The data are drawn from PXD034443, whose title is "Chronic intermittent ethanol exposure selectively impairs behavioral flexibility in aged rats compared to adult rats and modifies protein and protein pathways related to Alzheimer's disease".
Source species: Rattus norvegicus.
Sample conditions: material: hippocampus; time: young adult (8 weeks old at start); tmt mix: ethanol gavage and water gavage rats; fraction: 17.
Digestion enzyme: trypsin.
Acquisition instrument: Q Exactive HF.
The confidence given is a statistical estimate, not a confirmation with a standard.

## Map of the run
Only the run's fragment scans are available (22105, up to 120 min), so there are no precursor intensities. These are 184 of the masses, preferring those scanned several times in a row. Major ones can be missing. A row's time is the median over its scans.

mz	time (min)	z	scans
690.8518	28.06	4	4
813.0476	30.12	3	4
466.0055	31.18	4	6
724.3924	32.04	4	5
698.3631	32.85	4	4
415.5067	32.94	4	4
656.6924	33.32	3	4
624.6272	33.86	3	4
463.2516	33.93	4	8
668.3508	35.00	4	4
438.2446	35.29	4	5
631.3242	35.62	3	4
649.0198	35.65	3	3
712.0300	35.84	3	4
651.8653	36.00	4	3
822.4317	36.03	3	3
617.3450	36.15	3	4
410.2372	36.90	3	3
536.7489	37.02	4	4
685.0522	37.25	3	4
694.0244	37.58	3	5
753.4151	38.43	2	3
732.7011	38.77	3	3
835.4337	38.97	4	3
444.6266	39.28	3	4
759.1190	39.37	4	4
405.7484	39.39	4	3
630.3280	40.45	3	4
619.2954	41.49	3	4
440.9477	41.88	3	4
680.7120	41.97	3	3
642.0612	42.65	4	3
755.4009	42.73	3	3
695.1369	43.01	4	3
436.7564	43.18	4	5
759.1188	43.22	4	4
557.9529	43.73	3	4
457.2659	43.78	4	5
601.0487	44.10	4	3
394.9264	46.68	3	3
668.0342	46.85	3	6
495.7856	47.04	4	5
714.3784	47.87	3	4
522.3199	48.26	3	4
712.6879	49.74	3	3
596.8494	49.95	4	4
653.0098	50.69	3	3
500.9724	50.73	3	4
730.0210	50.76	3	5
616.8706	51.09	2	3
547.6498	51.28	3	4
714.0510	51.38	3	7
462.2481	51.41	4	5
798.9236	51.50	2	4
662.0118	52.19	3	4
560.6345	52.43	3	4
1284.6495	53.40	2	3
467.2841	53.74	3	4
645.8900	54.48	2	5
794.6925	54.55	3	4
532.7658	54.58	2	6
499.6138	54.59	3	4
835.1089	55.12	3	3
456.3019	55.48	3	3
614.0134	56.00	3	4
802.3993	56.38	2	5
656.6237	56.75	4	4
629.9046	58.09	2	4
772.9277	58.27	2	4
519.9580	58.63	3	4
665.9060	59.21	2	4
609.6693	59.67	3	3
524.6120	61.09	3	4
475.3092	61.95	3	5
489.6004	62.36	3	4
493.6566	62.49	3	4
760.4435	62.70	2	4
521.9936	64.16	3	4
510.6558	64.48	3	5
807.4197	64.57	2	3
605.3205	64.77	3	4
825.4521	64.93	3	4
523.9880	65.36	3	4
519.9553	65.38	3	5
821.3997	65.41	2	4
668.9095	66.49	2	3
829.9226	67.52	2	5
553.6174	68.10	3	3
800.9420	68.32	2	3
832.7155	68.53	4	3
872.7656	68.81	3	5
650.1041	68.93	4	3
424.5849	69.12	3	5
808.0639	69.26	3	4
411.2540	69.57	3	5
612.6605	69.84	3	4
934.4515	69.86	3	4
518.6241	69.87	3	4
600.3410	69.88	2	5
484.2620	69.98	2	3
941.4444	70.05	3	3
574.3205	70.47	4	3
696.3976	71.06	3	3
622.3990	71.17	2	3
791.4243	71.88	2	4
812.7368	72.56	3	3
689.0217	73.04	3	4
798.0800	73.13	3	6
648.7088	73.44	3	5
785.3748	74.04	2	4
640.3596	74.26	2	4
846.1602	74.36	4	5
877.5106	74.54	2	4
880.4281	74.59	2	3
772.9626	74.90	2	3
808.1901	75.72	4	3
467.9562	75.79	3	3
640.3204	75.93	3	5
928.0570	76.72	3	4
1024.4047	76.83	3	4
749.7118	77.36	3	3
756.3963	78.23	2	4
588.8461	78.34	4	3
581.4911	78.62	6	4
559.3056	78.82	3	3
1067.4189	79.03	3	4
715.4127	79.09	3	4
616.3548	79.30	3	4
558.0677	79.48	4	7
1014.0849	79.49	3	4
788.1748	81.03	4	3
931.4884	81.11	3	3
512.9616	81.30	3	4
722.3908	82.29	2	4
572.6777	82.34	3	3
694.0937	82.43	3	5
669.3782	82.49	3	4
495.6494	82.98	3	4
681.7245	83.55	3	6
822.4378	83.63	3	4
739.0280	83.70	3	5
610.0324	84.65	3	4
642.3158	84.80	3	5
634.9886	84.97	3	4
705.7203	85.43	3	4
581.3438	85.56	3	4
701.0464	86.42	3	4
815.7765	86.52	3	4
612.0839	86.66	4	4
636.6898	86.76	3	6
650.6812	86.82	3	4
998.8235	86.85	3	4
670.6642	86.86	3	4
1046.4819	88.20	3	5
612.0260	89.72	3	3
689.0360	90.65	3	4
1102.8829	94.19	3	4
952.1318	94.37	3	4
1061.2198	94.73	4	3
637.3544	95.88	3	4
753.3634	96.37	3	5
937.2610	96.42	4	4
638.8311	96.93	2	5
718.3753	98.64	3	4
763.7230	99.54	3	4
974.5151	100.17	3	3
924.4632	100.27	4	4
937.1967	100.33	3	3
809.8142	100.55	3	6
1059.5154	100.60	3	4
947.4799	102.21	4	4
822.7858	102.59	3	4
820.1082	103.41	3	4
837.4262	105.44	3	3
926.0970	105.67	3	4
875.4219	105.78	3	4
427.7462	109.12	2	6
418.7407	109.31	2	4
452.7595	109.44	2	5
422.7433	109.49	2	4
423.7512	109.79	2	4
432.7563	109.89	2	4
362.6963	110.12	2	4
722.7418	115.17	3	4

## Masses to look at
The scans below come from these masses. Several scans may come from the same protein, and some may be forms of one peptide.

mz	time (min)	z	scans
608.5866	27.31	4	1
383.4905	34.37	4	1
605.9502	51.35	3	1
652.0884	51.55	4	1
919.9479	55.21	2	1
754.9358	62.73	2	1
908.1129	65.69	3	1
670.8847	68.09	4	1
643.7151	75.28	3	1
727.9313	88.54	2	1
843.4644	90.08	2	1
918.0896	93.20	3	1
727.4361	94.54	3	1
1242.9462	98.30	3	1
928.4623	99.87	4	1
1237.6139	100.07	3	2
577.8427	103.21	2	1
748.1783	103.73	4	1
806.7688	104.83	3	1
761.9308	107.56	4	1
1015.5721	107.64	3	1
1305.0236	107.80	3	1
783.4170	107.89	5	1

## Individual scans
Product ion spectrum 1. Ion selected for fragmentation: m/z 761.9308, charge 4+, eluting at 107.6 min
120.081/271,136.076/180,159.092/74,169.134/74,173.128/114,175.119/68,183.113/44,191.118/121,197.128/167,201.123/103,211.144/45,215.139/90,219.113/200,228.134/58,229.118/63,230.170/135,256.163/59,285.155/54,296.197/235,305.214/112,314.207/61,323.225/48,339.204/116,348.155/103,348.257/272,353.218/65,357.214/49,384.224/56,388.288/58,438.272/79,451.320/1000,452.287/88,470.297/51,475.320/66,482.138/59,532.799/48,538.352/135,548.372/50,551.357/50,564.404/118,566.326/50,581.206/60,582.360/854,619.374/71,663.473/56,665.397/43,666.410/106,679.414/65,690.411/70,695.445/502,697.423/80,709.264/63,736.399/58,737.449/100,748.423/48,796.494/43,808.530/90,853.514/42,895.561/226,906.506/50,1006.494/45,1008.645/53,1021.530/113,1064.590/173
Peak assignments: 451.320 y1+ | 564.404 y2+ | 663.473 y3+ | 475.320 b2+ | 619.374 b4+ | 690.411 b5+ | 348.257 a1+ | 256.163 internal-AIA | 357.214 internal-TAIA | 136.076 imm Y | 305.214 tag ion
Sequence: [+304.2071]-AVSGASAGDYSDAIETLLTAIAVIK[+304.2071] - 90%

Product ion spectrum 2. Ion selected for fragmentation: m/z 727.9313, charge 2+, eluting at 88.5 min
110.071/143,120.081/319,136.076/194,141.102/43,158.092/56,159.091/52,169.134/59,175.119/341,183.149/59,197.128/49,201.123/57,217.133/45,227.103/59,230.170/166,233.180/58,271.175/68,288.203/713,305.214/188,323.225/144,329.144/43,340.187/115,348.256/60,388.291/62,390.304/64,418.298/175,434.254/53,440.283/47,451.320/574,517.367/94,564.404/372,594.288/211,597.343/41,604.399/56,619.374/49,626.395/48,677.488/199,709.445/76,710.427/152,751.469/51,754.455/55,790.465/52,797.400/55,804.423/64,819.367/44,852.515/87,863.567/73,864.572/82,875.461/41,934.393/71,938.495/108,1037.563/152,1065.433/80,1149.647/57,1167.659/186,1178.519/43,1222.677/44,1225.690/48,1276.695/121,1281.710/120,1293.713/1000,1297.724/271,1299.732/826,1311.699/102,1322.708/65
Peak assignments: 175.119 y1+ | 288.203 y2+ | 938.495 y8+ | 1037.563 y9+ | 418.298 b1+ | 517.367 b2+ | 604.399 b3+ | 751.469 b4+ | 852.515 b5+ | 1167.659 b8+ | 158.092 y1-NH3+ | 271.175 y2-NH3+ | 1149.647 b8-H2O+ | 390.304 a1+ | 120.081 imm F | 305.214 tag ion
Sequence: [+304.2071]-LVSFTLSDLR - 99%

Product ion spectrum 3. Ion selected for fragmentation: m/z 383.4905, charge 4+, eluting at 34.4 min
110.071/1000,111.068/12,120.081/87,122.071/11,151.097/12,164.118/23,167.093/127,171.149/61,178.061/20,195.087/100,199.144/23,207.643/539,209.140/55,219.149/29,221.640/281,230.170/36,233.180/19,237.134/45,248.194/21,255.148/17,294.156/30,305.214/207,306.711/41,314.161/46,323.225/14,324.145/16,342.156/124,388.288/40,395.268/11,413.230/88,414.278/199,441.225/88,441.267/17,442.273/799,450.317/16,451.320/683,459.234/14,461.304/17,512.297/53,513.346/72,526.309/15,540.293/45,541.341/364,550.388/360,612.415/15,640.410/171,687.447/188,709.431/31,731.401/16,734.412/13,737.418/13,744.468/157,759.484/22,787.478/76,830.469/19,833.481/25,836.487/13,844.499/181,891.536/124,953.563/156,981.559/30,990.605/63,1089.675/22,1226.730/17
Peak assignments: 451.320 y1+ | 550.388 y2+ | 687.447 y3+ | 744.468 y4+ | 891.536 y5+ | 990.605 y6+ | 1089.675 y7+ | 442.273 b1+ | 221.640 b1++ | 541.341 b2+ | 640.410 b3+ | 787.478 b4+ | 844.499 b5+ | 981.559 b6+ | 414.278 a1+ | 513.346 a2+ | 612.415 a3+ | 759.484 a4+ | 953.563 a6+ | 167.093 internal-GH-CO | 171.149 internal-VV-CO | 195.087 internal-GH | 199.144 internal-VV | 209.140 internal-HV-CO | 237.134 internal-HV | 294.156 internal-GHV | 342.156 internal-FGH | 441.225 internal-VFGH | 110.071 imm H | 120.081 imm F | 305.214 tag ion
Sequence: [+304.2071]-HVVFGHVK[+304.2071] - 99%

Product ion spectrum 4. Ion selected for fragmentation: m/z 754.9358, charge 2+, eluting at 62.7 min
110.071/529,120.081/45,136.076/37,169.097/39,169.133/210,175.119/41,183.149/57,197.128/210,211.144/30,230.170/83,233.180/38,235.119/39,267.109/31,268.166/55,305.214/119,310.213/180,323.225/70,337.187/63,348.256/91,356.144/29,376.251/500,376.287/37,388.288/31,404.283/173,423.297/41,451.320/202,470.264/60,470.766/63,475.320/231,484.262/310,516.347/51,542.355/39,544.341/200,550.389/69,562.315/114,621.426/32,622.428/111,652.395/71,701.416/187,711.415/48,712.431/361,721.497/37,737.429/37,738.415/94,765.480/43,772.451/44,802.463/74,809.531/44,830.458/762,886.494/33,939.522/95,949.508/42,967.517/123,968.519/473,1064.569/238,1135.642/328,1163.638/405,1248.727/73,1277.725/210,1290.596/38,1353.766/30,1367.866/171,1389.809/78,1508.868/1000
Peak assignments: no ion series assigned
Sequence: unassigned

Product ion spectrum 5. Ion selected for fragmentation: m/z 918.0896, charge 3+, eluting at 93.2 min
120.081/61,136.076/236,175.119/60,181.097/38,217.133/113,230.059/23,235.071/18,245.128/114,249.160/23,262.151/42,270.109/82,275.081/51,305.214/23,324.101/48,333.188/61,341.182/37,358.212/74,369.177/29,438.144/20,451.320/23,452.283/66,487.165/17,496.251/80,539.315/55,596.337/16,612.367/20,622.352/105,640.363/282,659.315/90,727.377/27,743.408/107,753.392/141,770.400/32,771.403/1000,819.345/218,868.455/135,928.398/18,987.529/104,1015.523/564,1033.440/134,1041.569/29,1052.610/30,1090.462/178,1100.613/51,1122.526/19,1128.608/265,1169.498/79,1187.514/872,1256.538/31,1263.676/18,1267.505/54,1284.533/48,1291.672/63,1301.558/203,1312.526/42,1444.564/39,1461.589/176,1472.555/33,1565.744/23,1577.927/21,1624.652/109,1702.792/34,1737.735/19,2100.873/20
Peak assignments: 175.119 y1+ | 262.151 y2+ | 333.188 y3+ | 496.251 y4+ | 659.315 y5+ | 819.345 y6+ | 1033.440 y8+ | 1090.462 y9+ | 1187.514 y10+ | 1301.558 y11+ | 1461.589 y12+ | 1624.652 y13+ | 1737.735 y14+ | 452.283 b1+ | 539.315 b2+ | 640.363 b3+ | 771.403 b4+ | 868.455 b5+ | 1015.523 b6+ | 1128.608 b7+ | 1291.672 b8+ | 1565.744 b10+ | 1169.498 y10-H2O+ | 1284.533 y11-NH3+ | 1444.564 y12-NH3+ | 622.352 b3-H2O+ | 753.392 b4-H2O+ | 1702.792 b12-NH3+ | 612.367 a3+ | 743.408 a4+ | 987.529 a6+ | 1100.613 a7+ | 1263.676 a8+ | 217.133 internal-PF-CO | 245.128 internal-PF | 270.109 internal-PGD | 275.081 internal-C[+57.0215]N | 324.101 internal-YC[+57.0215] | 358.212 internal-PFL | 369.177 internal-PGDV | 438.144 internal-YC[+57.0215]N | 487.165 internal-C[+57.0215]YY | 120.081 imm F | 136.076 imm Y | 305.214 tag ion
Sequence: [+304.2071]-FSTMPFLYC[+57.0215]NPGDVC[+57.0215]YYASR - 99%

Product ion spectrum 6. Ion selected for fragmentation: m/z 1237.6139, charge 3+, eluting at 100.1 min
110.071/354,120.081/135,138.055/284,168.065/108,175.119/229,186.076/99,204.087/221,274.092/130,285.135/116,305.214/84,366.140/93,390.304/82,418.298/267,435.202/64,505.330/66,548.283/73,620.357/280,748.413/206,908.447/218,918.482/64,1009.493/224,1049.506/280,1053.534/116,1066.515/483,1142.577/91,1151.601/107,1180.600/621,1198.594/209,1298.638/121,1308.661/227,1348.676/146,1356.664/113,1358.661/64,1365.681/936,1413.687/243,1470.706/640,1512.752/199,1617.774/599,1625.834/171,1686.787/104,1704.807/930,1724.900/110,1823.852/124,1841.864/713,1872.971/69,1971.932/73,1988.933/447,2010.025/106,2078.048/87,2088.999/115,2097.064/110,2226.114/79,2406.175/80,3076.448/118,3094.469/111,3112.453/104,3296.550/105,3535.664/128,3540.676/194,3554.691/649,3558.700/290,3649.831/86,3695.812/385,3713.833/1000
Peak assignments: 175.119 y1+ | 435.202 y3+ | 548.283 y4+ | 1053.534 y9+ | 1298.638 y12+ | 418.298 b1+ | 505.330 b2+ | 620.357 b3+ | 748.413 b4+ | 908.447 b5+ | 1009.493 b6+ | 1066.515 b7+ | 1686.787 y17-NH3+ | 1823.852 y18-NH3+ | 2078.048 b16-NH3+ | 1198.594 b20-NH3++ | 390.304 a1+ | 110.071 imm H | 120.081 imm F | 305.214 tag ion
Sequence: [+304.2071]-LSDQC[+57.0215]TGLQGFLVFHSFGGGTGSGFTSLLMER - 90%

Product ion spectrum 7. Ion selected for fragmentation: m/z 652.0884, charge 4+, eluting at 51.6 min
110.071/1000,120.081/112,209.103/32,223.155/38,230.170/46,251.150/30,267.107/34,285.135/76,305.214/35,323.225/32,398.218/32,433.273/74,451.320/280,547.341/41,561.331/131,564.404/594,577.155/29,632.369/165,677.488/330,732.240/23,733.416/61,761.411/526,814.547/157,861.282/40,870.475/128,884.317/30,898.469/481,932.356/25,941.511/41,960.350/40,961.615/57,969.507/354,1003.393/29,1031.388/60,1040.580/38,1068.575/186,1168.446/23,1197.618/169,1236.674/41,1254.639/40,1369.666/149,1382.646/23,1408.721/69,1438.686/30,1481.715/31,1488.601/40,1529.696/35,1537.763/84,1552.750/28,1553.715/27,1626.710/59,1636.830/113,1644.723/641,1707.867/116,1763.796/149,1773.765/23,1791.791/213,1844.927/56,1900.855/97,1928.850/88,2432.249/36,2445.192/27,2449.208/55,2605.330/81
Peak assignments: 451.320 y1+ | 564.404 y2+ | 677.488 y3+ | 814.547 y4+ | 961.615 y5+ | 1236.674 y7+ | 1408.721 y9+ | 1537.763 y10+ | 1636.830 y11+ | 1707.867 y12+ | 1844.927 y13+ | 433.273 b1+ | 561.331 b2+ | 632.369 b3+ | 761.411 b4+ | 898.469 b5+ | 969.507 b6+ | 1068.575 b7+ | 1197.618 b8+ | 1254.639 b9+ | 1369.666 b10+ | 1529.696 b11+ | 1644.723 b12+ | 1791.791 b13+ | 1928.850 b14+ | 1626.710 b12-H2O+ | 733.416 a4+ | 870.475 a5+ | 941.511 a6+ | 1040.580 a7+ | 1763.796 a13+ | 1900.855 a14+ | 2605.330 prec+ | 209.103 internal-HA | 223.155 internal-HI-CO | 251.150 internal-HI | 267.107 internal-EH | 285.135 internal-FH | 398.218 internal-FHI | 110.071 imm H | 120.081 imm F | 305.214 tag ion
Sequence: [+304.2071]-QQAEHAVEGDC[+57.0215]DFHILK[+304.2071] - 99%

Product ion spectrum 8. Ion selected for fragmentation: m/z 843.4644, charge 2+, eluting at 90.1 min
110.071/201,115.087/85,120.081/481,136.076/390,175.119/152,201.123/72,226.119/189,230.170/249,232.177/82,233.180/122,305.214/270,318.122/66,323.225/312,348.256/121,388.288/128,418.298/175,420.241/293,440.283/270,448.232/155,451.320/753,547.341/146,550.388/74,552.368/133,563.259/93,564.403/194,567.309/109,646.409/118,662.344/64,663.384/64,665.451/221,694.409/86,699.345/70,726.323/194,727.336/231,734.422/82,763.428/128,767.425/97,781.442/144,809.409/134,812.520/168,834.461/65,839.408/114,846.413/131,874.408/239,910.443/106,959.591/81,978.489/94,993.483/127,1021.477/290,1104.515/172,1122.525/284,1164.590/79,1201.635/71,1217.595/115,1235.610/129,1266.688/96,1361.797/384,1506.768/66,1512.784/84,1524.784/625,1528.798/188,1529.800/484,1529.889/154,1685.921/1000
Peak assignments: 451.320 y1+ | 564.403 y2+ | 665.451 y3+ | 812.520 y4+ | 959.591 y5+ | 1266.688 y7+ | 420.241 b1+ | 567.309 b2+ | 727.336 b3+ | 874.408 b4+ | 1021.477 b5+ | 1122.525 b6+ | 1235.610 b7+ | 1104.515 b6-H2O+ | 1217.595 b7-H2O+ | 699.345 a3+ | 846.413 a4+ | 993.483 a5+ | 834.461 prec-H2O++ | 1685.921 prec+ | 120.081 imm F | 305.214 tag ion
Sequence: [+304.2071]-DFC[+57.0215]FFTIK[+304.2071] - 99%

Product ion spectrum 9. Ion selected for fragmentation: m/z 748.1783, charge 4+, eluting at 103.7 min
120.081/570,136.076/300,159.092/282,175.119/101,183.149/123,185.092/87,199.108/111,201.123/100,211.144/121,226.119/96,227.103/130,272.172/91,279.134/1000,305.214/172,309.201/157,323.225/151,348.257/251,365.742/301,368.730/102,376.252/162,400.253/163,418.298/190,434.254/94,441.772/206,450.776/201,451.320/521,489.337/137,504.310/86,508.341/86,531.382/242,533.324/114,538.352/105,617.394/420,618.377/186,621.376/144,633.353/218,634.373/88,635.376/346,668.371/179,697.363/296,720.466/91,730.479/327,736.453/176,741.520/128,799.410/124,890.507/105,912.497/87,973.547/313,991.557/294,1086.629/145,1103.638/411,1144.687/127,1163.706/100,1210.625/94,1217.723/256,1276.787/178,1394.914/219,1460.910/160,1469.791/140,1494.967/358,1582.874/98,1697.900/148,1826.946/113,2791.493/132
Peak assignments: 451.320 y1+ | 538.352 y2+ | 736.453 y4+ | 368.730 y4++ | 1144.687 y8+ | 621.376 y9++ | 418.298 b1+ | 531.382 b2+ | 741.520 b4+ | 120.081 imm F | 305.214 tag ion
Sequence: [+304.2071]-LLPIDGANDLFFQPPPLTPTSK[+304.2071] - 90%

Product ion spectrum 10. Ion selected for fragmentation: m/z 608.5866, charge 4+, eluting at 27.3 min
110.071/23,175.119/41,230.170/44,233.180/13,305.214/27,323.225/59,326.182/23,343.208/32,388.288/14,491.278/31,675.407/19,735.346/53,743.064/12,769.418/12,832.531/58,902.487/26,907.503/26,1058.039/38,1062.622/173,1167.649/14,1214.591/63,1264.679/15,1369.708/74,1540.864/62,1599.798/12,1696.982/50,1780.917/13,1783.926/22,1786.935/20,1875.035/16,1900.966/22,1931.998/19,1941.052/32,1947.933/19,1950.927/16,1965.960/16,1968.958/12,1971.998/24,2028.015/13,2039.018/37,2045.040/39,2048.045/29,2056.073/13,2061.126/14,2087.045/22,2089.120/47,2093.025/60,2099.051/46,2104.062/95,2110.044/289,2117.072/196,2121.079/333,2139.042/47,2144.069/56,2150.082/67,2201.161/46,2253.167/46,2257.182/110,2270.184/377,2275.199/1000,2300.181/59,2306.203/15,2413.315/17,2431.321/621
Peak assignments: 175.119 y1+ | 343.208 y3+ | 832.531 y5+ | 1062.622 y7+ | 1264.679 y9+ | 1696.982 y10+ | 1941.052 y12+ | 2056.073 y13+ | 491.278 b2+ | 735.346 b4+ | 1167.649 b5+ | 1369.708 b7+ | 1599.798 b9+ | 2089.120 b11+ | 326.182 y3-NH3+ | 2061.126 a11+ | 2431.321 prec+ | 305.214 tag ion
Sequence: [+304.2071]-ADEDK[+304.2071]SDTEGK[+304.2071]PAR - 99%

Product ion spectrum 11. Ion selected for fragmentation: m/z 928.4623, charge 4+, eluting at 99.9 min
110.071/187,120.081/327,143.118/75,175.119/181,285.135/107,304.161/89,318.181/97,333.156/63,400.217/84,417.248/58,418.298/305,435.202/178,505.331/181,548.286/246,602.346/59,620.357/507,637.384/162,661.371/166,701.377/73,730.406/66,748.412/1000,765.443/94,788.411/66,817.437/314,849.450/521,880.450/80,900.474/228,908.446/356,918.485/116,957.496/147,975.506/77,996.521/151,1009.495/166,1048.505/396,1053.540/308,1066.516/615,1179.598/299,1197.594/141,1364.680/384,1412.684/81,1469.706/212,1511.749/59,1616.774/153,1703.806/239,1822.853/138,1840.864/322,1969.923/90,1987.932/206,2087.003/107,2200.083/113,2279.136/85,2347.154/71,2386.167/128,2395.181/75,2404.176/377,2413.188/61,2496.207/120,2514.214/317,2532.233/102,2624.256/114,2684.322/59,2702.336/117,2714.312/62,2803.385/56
Same neutral mass as scan 6, at another charge and at about the same time. The peaks in common include scan 6's b4+, b5+, b6+, b7+, y1+, y3+, y4+ and y9+.
Peak assignments: 175.119 y1+ | 304.161 y2+ | 435.202 y3+ | 548.286 y4+ | 661.371 y5+ | 849.450 y7+ | 996.521 y8+ | 1053.540 y9+ | 1197.594 y11+ | 1412.684 y14+ | 1469.706 y15+ | 1616.774 y16+ | 1703.806 y17+ | 1840.864 y18+ | 1987.932 y19+ | 2087.003 y20+ | 2200.083 y21+ | 2347.154 y22+ | 2404.176 y23+ | 2532.233 y24+ | 2702.336 y26+ | 2803.385 y27+ | 418.298 b1+ | 505.331 b2+ | 620.357 b3+ | 748.412 b4+ | 908.446 b5+ | 1009.495 b6+ | 1066.516 b7+ | 1179.598 b8+ | 1364.680 b10+ | 1511.749 b11+ | 2413.188 b20+ | 1822.853 y18-H2O+ | 1969.923 y19-H2O+ | 2386.167 y23-H2O+ | 2684.322 y26-H2O+ | 602.346 b3-H2O+ | 730.406 b4-H2O+ | 1048.505 b7-H2O+ | 2395.181 b20-H2O+ | 880.450 a5+ | 285.135 internal-FH | 318.181 internal-GFL | 333.156 internal-QGF | 400.217 internal-TGLQ | 417.248 internal-GFLV | 110.071 imm H | 120.081 imm F
Sequence: [+304.2071]-LSDQC[+57.0215]TGLQGFLVFHSFGGGTGSGFTSLLMER - 99%

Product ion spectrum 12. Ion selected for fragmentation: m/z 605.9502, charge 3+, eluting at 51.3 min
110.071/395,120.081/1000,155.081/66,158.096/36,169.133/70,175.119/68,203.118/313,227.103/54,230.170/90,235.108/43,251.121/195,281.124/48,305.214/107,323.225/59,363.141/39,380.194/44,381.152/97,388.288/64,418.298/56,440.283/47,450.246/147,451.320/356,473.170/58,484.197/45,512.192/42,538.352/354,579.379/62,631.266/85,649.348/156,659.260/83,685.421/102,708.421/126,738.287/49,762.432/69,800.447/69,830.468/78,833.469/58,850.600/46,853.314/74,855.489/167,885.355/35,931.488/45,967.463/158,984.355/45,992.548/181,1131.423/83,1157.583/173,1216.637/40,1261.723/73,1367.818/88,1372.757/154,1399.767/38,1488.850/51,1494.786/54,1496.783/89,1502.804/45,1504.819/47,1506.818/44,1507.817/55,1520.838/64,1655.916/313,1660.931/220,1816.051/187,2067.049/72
Peak assignments: 451.320 y1+ | 538.352 y2+ | 685.421 y3+ | 800.447 y4+ | 931.488 y5+ | 1157.583 y7+ | 659.260 b5+ | 885.355 b7+ | 1131.423 b9+ | 251.121 a2+ | 631.266 a5+ | 381.152 internal-DQH | 473.170 internal-PEMD | 512.192 internal-MDQH | 110.071 imm H | 120.081 imm F | 305.214 tag ion
Sequence: FMDQHPEMDFSK[+304.2071] - 99%

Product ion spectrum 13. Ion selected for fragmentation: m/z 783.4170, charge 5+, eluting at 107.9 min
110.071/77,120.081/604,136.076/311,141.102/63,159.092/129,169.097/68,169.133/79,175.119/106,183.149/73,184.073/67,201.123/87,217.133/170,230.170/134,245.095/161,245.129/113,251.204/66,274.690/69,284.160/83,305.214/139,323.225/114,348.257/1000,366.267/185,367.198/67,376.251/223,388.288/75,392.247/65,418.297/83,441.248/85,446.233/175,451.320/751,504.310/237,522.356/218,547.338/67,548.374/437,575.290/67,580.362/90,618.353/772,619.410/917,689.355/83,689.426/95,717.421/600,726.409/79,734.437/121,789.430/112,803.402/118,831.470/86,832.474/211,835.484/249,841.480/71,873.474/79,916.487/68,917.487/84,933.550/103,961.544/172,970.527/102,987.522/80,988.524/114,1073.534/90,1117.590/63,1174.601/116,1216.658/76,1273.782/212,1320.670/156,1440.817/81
Peak assignments: 451.320 y1+ | 522.356 y2+ | 619.410 y3+ | 734.437 y4+ | 835.484 y5+ | 376.251 b1+ | 504.310 b2+ | 618.353 b3+ | 717.421 b4+ | 961.544 b6+ | 1440.817 b11-H2O+ | 348.257 a1+ | 689.426 a4+ | 933.550 a6+ | 141.102 internal-PA-CO | 169.097 internal-PA | 201.123 internal-VT | 217.133 internal-PF-CO | 245.129 internal-PF | 284.160 internal-PVS | 441.248 internal-VPFP | 120.081 imm F | 305.214 tag ion
Sequence: [+304.2071]-AQNVPFPVSTLVEFVIAATDC[+57.0215]TGQEVTDPAK[+304.2071] - 90%

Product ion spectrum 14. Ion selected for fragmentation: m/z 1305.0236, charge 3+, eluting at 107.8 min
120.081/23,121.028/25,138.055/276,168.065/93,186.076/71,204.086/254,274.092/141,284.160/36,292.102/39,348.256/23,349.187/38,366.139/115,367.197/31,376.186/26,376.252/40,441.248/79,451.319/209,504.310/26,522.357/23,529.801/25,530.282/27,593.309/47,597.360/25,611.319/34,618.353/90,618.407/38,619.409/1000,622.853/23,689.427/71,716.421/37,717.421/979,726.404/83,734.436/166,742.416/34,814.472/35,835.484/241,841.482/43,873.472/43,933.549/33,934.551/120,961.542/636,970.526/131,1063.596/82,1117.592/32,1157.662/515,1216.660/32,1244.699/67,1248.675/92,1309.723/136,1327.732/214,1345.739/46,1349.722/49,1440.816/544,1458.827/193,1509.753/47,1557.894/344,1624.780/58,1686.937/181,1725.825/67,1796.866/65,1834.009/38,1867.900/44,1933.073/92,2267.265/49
Same neutral mass as scan 13, at another charge and at about the same time. Shared peaks include scan 13's b3+, b4+, b6+, y1+, y2+, y3+, y4+ and y5+.
Peak assignments: 451.319 y1+ | 522.357 y2+ | 619.409 y3+ | 734.436 y4+ | 835.484 y5+ | 934.551 y6+ | 1063.596 y7+ | 1248.675 y9+ | 1349.722 y10+ | 1509.753 y11+ | 1624.780 y12+ | 1725.825 y13+ | 1796.866 y14+ | 1867.900 y15+ | 376.252 b1+ | 504.310 b2+ | 618.353 b3+ | 717.421 b4+ | 814.472 b5+ | 961.542 b6+ | 1157.662 b8+ | 1244.699 b9+ | 1345.739 b10+ | 1458.827 b11+ | 1557.894 b12+ | 1686.937 b13+ | 1834.009 b14+ | 1933.073 b15+ | 716.421 y4-H2O+ | 1327.732 b10-H2O+ | 1440.816 b11-H2O+ | 348.256 a1+ | 689.427 a4+ | 933.549 a6+ | 284.160 internal-PVS | 376.186 internal-VEF | 441.248 internal-VPFP | 597.360 internal-PVSTLV | 120.081 imm F
Sequence: [+304.2071]-AQNVPFPVSTLVEFVIAATDC[+57.0215]TGQEVTDPAK[+304.2071] - 99%

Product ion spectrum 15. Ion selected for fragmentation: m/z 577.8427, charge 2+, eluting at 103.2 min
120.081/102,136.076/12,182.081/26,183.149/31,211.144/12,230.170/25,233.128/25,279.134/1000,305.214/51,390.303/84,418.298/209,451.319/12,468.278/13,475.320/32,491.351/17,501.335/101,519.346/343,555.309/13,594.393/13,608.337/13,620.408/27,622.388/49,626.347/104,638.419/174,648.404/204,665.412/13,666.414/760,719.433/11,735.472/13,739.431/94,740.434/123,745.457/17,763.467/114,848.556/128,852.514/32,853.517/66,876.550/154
Peak assignments: 182.081 y1+ | 279.134 y2+ | 418.298 b1+ | 519.346 b2+ | 666.414 b3+ | 763.467 b4+ | 876.550 b5+ | 501.335 b2-H2O+ | 648.404 b3-H2O+ | 745.457 b4-H2O+ | 390.303 a1+ | 491.351 a2+ | 638.419 a3+ | 735.472 a4+ | 848.556 a5+ | 183.149 internal-PL-CO | 211.144 internal-PL | 120.081 imm F | 136.076 imm Y | 305.214 tag ion
Sequence: [+304.2071]-LTFPLPY - 99%

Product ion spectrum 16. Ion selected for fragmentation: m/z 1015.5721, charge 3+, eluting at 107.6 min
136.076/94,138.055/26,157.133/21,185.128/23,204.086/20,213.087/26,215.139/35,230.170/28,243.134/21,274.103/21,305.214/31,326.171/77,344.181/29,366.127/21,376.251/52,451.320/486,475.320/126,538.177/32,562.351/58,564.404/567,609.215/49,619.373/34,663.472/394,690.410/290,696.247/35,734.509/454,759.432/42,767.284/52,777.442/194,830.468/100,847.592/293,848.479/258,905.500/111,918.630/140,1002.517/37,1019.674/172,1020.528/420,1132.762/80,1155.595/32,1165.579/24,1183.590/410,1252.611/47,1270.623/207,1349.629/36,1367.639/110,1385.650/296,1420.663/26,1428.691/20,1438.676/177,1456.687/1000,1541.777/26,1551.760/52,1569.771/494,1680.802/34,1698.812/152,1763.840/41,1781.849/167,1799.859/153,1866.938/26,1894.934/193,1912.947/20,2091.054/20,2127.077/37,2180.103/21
The same neutral mass as scan 1, in a different charge state and at about the same time. The peaks in common include that scan's b2+, b4+, b5+, y1+, y2+ and y3+.
Peak assignments: 451.320 y1+ | 564.404 y2+ | 663.472 y3+ | 734.509 y4+ | 847.592 y5+ | 918.630 y6+ | 1019.674 y7+ | 1132.762 y8+ | 376.251 b1+ | 475.320 b2+ | 562.351 b3+ | 619.373 b4+ | 690.410 b5+ | 777.442 b6+ | 848.479 b7+ | 905.500 b8+ | 1020.528 b9+ | 1183.590 b10+ | 1270.623 b11+ | 1385.650 b12+ | 1456.687 b13+ | 1569.771 b14+ | 1698.812 b15+ | 1799.859 b16+ | 1912.947 b17+ | 2127.077 b19+ | 759.432 b6-H2O+ | 830.468 b7-H2O+ | 1002.517 b9-H2O+ | 1165.579 b10-H2O+ | 1252.611 b11-H2O+ | 1367.639 b12-H2O+ | 1438.676 b13-H2O+ | 1551.760 b14-H2O+ | 1680.802 b15-H2O+ | 1781.849 b16-H2O+ | 1894.934 b17-H2O+ | 2180.103 b20-H2O+ | 1155.595 a10+ | 1428.691 a13+ | 1541.777 a14+ | 157.133 internal-AI-CO | 185.128 internal-AI | 215.139 internal-TL | 243.134 internal-IE | 274.103 internal-SDA | 326.171 internal-IET-H2O | 344.181 internal-IET | 366.127 internal-DYS | 136.076 imm Y | 305.214 tag ion
Sequence: [+304.2071]-AVSGASAGDYSDAIETLLTAIAVIK[+304.2071] - 99%

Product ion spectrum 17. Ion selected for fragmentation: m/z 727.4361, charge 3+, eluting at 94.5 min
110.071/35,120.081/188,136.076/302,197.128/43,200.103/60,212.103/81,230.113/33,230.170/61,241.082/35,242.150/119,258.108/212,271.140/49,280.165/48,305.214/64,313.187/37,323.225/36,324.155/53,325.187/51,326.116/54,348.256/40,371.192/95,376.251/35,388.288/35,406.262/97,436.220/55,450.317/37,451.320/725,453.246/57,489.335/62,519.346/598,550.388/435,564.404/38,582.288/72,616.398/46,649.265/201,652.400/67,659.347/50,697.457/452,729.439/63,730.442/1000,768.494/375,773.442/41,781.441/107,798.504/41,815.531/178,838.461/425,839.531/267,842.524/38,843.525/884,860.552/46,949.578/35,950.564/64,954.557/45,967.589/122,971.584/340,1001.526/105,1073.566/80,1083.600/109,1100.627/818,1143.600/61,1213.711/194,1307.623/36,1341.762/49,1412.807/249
Peak assignments: 451.320 y1+ | 550.388 y2+ | 697.457 y3+ | 768.494 y4+ | 839.531 y5+ | 967.589 y6+ | 406.262 b1+ | 519.346 b2+ | 616.398 b3+ | 730.442 b4+ | 843.525 b5+ | 971.584 b6+ | 1100.627 b7+ | 1213.711 b8+ | 1341.762 b9+ | 1412.807 b10+ | 950.564 y6-NH3+ | 954.557 b6-NH3+ | 1083.600 b7-NH3+ | 815.531 a5+ | 200.103 internal-QA | 212.103 internal-PN | 230.113 internal-QE-CO | 242.150 internal-IQ | 258.108 internal-QE | 271.140 internal-QAA | 313.187 internal-IQA | 325.187 internal-LPN | 371.192 internal-IQE | 453.246 internal-PNIQ | 582.288 internal-PNIQE | 120.081 imm F | 305.214 tag ion
Sequence: [+304.2071]-TLPNIQEIQAAFVK[+304.2071] - 99%

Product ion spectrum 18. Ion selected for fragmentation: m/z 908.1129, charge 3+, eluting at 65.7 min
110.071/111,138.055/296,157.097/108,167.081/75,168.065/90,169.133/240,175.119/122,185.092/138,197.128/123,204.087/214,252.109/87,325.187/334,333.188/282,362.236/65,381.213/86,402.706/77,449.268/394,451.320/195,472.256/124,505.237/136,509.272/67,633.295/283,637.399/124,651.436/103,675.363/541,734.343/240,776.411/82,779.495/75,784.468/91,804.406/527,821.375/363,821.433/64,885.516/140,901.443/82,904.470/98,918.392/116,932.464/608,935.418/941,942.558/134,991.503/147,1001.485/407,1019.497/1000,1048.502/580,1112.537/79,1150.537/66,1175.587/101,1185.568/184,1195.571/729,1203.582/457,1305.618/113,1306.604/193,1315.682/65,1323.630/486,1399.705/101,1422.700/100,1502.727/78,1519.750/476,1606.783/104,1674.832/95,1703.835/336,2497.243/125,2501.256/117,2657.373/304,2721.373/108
Peak assignments: 175.119 y1+ | 333.188 y3+ | 505.237 y5+ | 633.295 y7+ | 734.343 y8+ | 821.375 y9+ | 935.418 y10+ | 1048.502 y11+ | 1195.571 y12+ | 1323.630 y13+ | 1422.700 y14+ | 1519.750 y15+ | 1606.783 y16+ | 1703.835 y17+ | 362.236 b1+ | 449.268 b2+ | 675.363 b4+ | 804.406 b5+ | 932.464 b6+ | 1019.497 b7+ | 1203.582 b9+ | 1399.705 b11+ | 1674.832 b13+ | 918.392 y10-NH3+ | 1305.618 y13-H2O+ | 1306.604 y13-NH3+ | 1502.727 y15-NH3+ | 1001.485 b7-H2O+ | 1185.568 b9-H2O+ | 776.411 a5+ | 904.470 a6+ | 991.503 a7+ | 1175.587 a9+ | 157.097 internal-SP-CO | 167.081 internal-SP-H2O | 169.133 internal-PV-CO | 185.092 internal-SP | 197.128 internal-PV | 325.187 internal-PVQ | 381.213 internal-PSPV | 472.256 internal-PVQF | 509.272 internal-PSPVQ
Sequence: [+304.2071]-GSPEEQSPSPVQFINSTGAGDASR - 99%

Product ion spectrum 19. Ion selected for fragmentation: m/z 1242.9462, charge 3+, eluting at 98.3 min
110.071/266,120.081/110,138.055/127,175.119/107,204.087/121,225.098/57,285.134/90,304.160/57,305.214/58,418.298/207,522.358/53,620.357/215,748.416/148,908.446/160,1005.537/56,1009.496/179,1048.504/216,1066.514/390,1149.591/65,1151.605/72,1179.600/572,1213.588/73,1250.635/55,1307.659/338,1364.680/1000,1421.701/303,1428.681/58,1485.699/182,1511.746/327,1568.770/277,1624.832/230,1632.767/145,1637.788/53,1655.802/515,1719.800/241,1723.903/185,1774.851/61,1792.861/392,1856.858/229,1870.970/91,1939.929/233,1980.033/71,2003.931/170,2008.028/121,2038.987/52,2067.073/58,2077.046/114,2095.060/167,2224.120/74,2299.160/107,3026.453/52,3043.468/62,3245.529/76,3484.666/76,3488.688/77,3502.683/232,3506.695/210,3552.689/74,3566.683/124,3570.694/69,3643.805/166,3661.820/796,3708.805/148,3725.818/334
Against scan 11, this peptide measures about 16.00 Da heavier. The peaks in common include that scan's b5+, b6+, b7+, b8+, b10+, b11+, y1+ and y2+. Shifted by that mass: that scan's y11+ to 1213.588, y14+ to 1428.681, y15+ to 1485.699, y16+ to 1632.767, y17+ to 1719.800.
Peak assignments: 175.119 y1+ | 304.160 y2+ | 1213.588 y11+ | 1428.681 y14+ | 1485.699 y15+ | 1632.767 y16+ | 1719.800 y17+ | 1856.858 y18+ | 2003.931 y19+ | 418.298 b1+ | 620.357 b3+ | 748.416 b4+ | 908.446 b5+ | 1009.496 b6+ | 1066.514 b7+ | 1179.600 b8+ | 1307.659 b9+ | 1364.680 b10+ | 1511.746 b11+ | 1624.832 b12+ | 1723.903 b13+ | 1870.970 b14+ | 2008.028 b15+ | 2095.060 b16+ | 2299.160 b18+ | 3552.689 b31+ | 1005.537 y9-CH4SO+ | 1149.591 y11-CH4SO+ | 1250.635 y12-CH4SO+ | 1421.701 y15-CH4SO+ | 1568.770 y16-CH4SO+ | 1655.802 y17-CH4SO+ | 1792.861 y18-CH4SO+ | 1939.929 y19-CH4SO+ | 2038.987 y20-CH4SO+ | 3043.468 y29-CH4SO+ | 3245.529 y31-CH4SO+ | 1048.504 b7-H2O+ | 2077.046 b16-H2O+ | 2224.120 b17-H2O+ | 1151.605 a8+ | 1980.033 a15+ | 2067.073 a16+ | 225.098 internal-HS | 285.134 internal-FH | 110.071 imm H | 120.081 imm F | 305.214 tag ion
Sequence: [+304.2071]-LSDQC[+57.0215]TGLQGFLVFHSFGGGTGSGFTSLLM[+15.9949]ER - 99%

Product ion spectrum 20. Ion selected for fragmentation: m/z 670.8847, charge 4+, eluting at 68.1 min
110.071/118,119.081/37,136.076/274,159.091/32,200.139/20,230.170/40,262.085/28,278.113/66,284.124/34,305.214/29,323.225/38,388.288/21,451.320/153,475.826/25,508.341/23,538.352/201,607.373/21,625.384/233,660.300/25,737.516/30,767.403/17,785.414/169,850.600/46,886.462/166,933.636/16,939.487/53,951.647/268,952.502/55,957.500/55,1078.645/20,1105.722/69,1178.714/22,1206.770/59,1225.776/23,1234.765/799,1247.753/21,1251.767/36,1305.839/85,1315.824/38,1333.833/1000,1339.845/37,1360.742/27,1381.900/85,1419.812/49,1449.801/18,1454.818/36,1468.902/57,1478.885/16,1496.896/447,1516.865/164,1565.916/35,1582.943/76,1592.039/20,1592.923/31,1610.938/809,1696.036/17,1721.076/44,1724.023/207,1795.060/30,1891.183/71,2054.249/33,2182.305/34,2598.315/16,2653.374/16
Peak assignments: 451.320 y1+ | 538.352 y2+ | 625.384 y3+ | 785.414 y4+ | 886.462 y5+ | 957.500 y6+ | 737.516 b1+ | 850.600 b2+ | 951.647 b3+ | 1105.722 b5+ | 1234.765 b6+ | 1333.833 b7+ | 1496.896 b8+ | 1610.938 b9+ | 1724.023 b10+ | 1795.060 b11+ | 607.373 y3-H2O+ | 767.403 y4-H2O+ | 939.487 y6-H2O+ | 933.636 b3-H2O+ | 1315.824 b7-H2O+ | 1478.885 b8-H2O+ | 1592.923 b9-H2O+ | 1206.770 a6+ | 1305.839 a7+ | 1468.902 a8+ | 1582.943 a9+ | 1696.036 a10+ | 262.085 internal-TC[+57.0215] | 278.113 internal-YN | 284.124 internal-PGE | 660.300 internal-PGEVYN | 136.076 imm Y | 305.214 tag ion
Sequence: [+304.2071]-K[+304.2071]LTPGEVYNLATC[+57.0215]SSK[+304.2071] - 99%

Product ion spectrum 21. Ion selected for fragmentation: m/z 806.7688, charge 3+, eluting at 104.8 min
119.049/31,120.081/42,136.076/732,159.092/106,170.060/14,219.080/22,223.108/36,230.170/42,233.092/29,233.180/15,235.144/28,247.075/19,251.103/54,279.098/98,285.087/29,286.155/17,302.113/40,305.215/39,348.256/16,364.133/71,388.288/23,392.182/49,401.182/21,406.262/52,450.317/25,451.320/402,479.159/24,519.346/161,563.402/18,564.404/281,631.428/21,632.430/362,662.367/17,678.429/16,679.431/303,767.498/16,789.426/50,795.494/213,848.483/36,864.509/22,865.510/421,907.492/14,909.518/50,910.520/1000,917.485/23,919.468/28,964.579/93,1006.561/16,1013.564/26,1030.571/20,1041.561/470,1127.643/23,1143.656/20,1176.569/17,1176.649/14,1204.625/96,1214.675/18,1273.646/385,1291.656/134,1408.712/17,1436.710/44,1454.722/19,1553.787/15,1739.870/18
Peak assignments: 451.320 y1+ | 564.404 y2+ | 679.431 y3+ | 865.510 y4+ | 964.579 y5+ | 1127.643 y6+ | 1214.675 y7+ | 406.262 b1+ | 519.346 b2+ | 632.430 b3+ | 795.494 b4+ | 910.520 b5+ | 1041.561 b6+ | 1204.625 b7+ | 1291.656 b8+ | 1454.722 b9+ | 1553.787 b10+ | 1739.870 b11+ | 848.483 y4-NH3+ | 1273.646 b8-H2O+ | 1436.710 b9-H2O+ | 767.498 a4+ | 1013.564 a6+ | 219.080 internal-DM-CO | 223.108 internal-YS-CO | 233.092 internal-YS-H2O | 247.075 internal-DM | 251.103 internal-YS | 279.098 internal-YD | 286.155 internal-VW | 302.113 internal-WD | 392.182 internal-LYD | 401.182 internal-VWD | 136.076 imm Y | 159.092 imm W | 305.215 tag ion
Sequence: [+304.2071]-TILYDMYSYVWDIK[+304.2071] - 99%

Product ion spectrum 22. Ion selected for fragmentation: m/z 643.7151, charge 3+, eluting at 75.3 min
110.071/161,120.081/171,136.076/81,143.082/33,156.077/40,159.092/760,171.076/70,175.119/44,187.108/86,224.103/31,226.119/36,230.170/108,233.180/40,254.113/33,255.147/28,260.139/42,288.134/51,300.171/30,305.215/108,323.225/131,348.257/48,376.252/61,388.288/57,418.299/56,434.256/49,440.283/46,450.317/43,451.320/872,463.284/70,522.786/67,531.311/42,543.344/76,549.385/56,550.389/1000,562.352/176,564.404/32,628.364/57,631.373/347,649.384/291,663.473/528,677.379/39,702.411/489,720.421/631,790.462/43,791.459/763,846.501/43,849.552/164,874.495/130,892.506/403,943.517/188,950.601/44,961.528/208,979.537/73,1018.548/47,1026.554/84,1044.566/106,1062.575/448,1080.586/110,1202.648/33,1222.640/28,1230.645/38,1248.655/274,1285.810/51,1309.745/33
Peak assignments: 451.320 y1+ | 550.389 y2+ | 663.473 y3+ | 849.552 y4+ | 950.601 y5+ | 376.252 b1+ | 463.284 b2+ | 562.352 b3+ | 649.384 b4+ | 720.421 b5+ | 791.459 b6+ | 892.506 b7+ | 979.537 b8+ | 1080.586 b9+ | 631.373 b4-H2O+ | 702.411 b5-H2O+ | 874.495 b7-H2O+ | 961.528 b8-H2O+ | 1062.575 b9-H2O+ | 1248.655 b10-H2O+ | 348.257 a1+ | 143.082 internal-AA | 187.108 internal-SV | 260.139 internal-TW-CO | 288.134 internal-TW | 300.171 internal-WL | 159.092 imm W | 305.215 tag ion
Sequence: [+304.2071]-ASVSAATSTWLVK[+304.2071] - 99%

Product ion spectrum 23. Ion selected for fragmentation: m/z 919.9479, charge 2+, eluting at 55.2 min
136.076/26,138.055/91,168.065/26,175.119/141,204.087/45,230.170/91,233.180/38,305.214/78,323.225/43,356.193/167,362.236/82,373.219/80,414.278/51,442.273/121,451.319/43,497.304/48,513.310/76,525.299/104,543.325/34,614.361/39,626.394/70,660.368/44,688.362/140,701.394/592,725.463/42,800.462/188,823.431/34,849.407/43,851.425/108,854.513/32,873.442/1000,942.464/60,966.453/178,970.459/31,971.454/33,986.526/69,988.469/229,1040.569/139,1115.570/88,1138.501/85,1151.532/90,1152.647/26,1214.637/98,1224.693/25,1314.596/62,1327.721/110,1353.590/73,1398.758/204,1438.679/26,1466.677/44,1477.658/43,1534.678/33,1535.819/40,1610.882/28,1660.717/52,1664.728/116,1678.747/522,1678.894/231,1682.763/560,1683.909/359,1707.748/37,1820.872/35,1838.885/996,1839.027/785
Peak assignments: 175.119 y1+ | 373.219 y3+ | 543.325 y5+ | 614.361 y6+ | 701.394 y7+ | 873.442 y9+ | 988.469 y10+ | 1151.532 y11+ | 1314.596 y12+ | 1477.658 y13+ | 362.236 b1+ | 525.299 b2+ | 688.362 b3+ | 851.425 b4+ | 966.453 b5+ | 1138.501 b7+ | 1353.590 b10+ | 1466.677 b11+ | 356.193 y3-NH3+ | 970.459 y10-H2O+ | 497.304 a2+ | 660.368 a3+ | 823.431 a4+ | 1438.679 a11+ | 1838.885 prec+ | 136.076 imm Y | 305.214 tag ion | 971.454 y10-H2O+ M+1
Sequence: [+304.2071]-GYYYN[+0.9840]GDSAGLPTR - 99%

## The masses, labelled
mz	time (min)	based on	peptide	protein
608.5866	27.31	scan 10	[+304.2071]-ADEDK[+304.2071]SDTEGK[+304.2071]PAR	Tceal5
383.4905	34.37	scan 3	[+304.2071]-HVVFGHVK[+304.2071]	Ppif
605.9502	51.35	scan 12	FMDQHPEMDFSK[+304.2071]	Nudc
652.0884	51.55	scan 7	[+304.2071]-QQAEHAVEGDC[+57.0215]DFHILK[+304.2071]	Ahsg
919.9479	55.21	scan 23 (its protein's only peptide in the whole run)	[+304.2071]-GYYYN[+0.9840]GDSAGLPTR	Atg7 (rests on one peptide)
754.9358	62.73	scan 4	unknown	-
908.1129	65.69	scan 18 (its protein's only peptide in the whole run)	[+304.2071]-GSPEEQSPSPVQFINSTGAGDASR	Cep41 (rests on one peptide)
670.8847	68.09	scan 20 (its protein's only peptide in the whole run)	[+304.2071]-K[+304.2071]LTPGEVYNLATC[+57.0215]SSK[+304.2071]	Nptx1 (rests on one peptide)
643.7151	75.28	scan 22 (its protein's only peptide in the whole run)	[+304.2071]-ASVSAATSTWLVK[+304.2071]	Rusf1 (rests on one peptide)
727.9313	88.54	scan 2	[+304.2071]-LVSFTLSDLR	Hecw2
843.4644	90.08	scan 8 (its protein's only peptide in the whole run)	[+304.2071]-DFC[+57.0215]FFTIK[+304.2071]	Sugp2 (rests on one peptide)
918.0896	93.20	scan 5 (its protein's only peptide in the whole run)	[+304.2071]-FSTMPFLYC[+57.0215]NPGDVC[+57.0215]YYASR	Col4a2 (rests on one peptide)
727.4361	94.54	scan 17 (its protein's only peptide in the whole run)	[+304.2071]-TLPNIQEIQAAFVK[+304.2071]	Mtmr10 (rests on one peptide)
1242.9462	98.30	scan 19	[+304.2071]-LSDQC[+57.0215]TGLQGFLVFHSFGGGTGSGFTSLLM[+15.9949]ER	Tuba4a
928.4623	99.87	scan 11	[+304.2071]-LSDQC[+57.0215]TGLQGFLVFHSFGGGTGSGFTSLLMER	Tuba4a
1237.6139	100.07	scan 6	[+304.2071]-LSDQC[+57.0215]TGLQGFLVFHSFGGGTGSGFTSLLMER	Tuba4a
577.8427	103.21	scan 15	[+304.2071]-LTFPLPY	Appl1
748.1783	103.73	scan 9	[+304.2071]-LLPIDGANDLFFQPPPLTPTSK[+304.2071]	Oga
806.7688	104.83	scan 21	[+304.2071]-TILYDMYSYVWDIK[+304.2071]	Oga
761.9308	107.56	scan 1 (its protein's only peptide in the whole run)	[+304.2071]-AVSGASAGDYSDAIETLLTAIAVIK[+304.2071]	Cpsf7 (rests on one peptide)
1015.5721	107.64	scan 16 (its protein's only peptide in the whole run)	[+304.2071]-AVSGASAGDYSDAIETLLTAIAVIK[+304.2071]	Cpsf7 (rests on one peptide)
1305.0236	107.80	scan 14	[+304.2071]-AQNVPFPVSTLVEFVIAATDC[+57.0215]TGQEVTDPAK[+304.2071]	Ahsg
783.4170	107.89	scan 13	[+304.2071]-AQNVPFPVSTLVEFVIAATDC[+57.0215]TGQEVTDPAK[+304.2071]	Ahsg

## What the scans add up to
- Scans 7, 13 and 14: 2 peptides of Alpha-2-HS-glycoprotein (Ahsg, P24090). These scans cover residues 104-120 and 188-218 of its 352 residues.
- Scans 9 and 21: 2 peptides of Protein O-GlcNAcase (Oga, Q8VIJ5). These scans cover residues 635-648 and 692-713 of its 916 residues.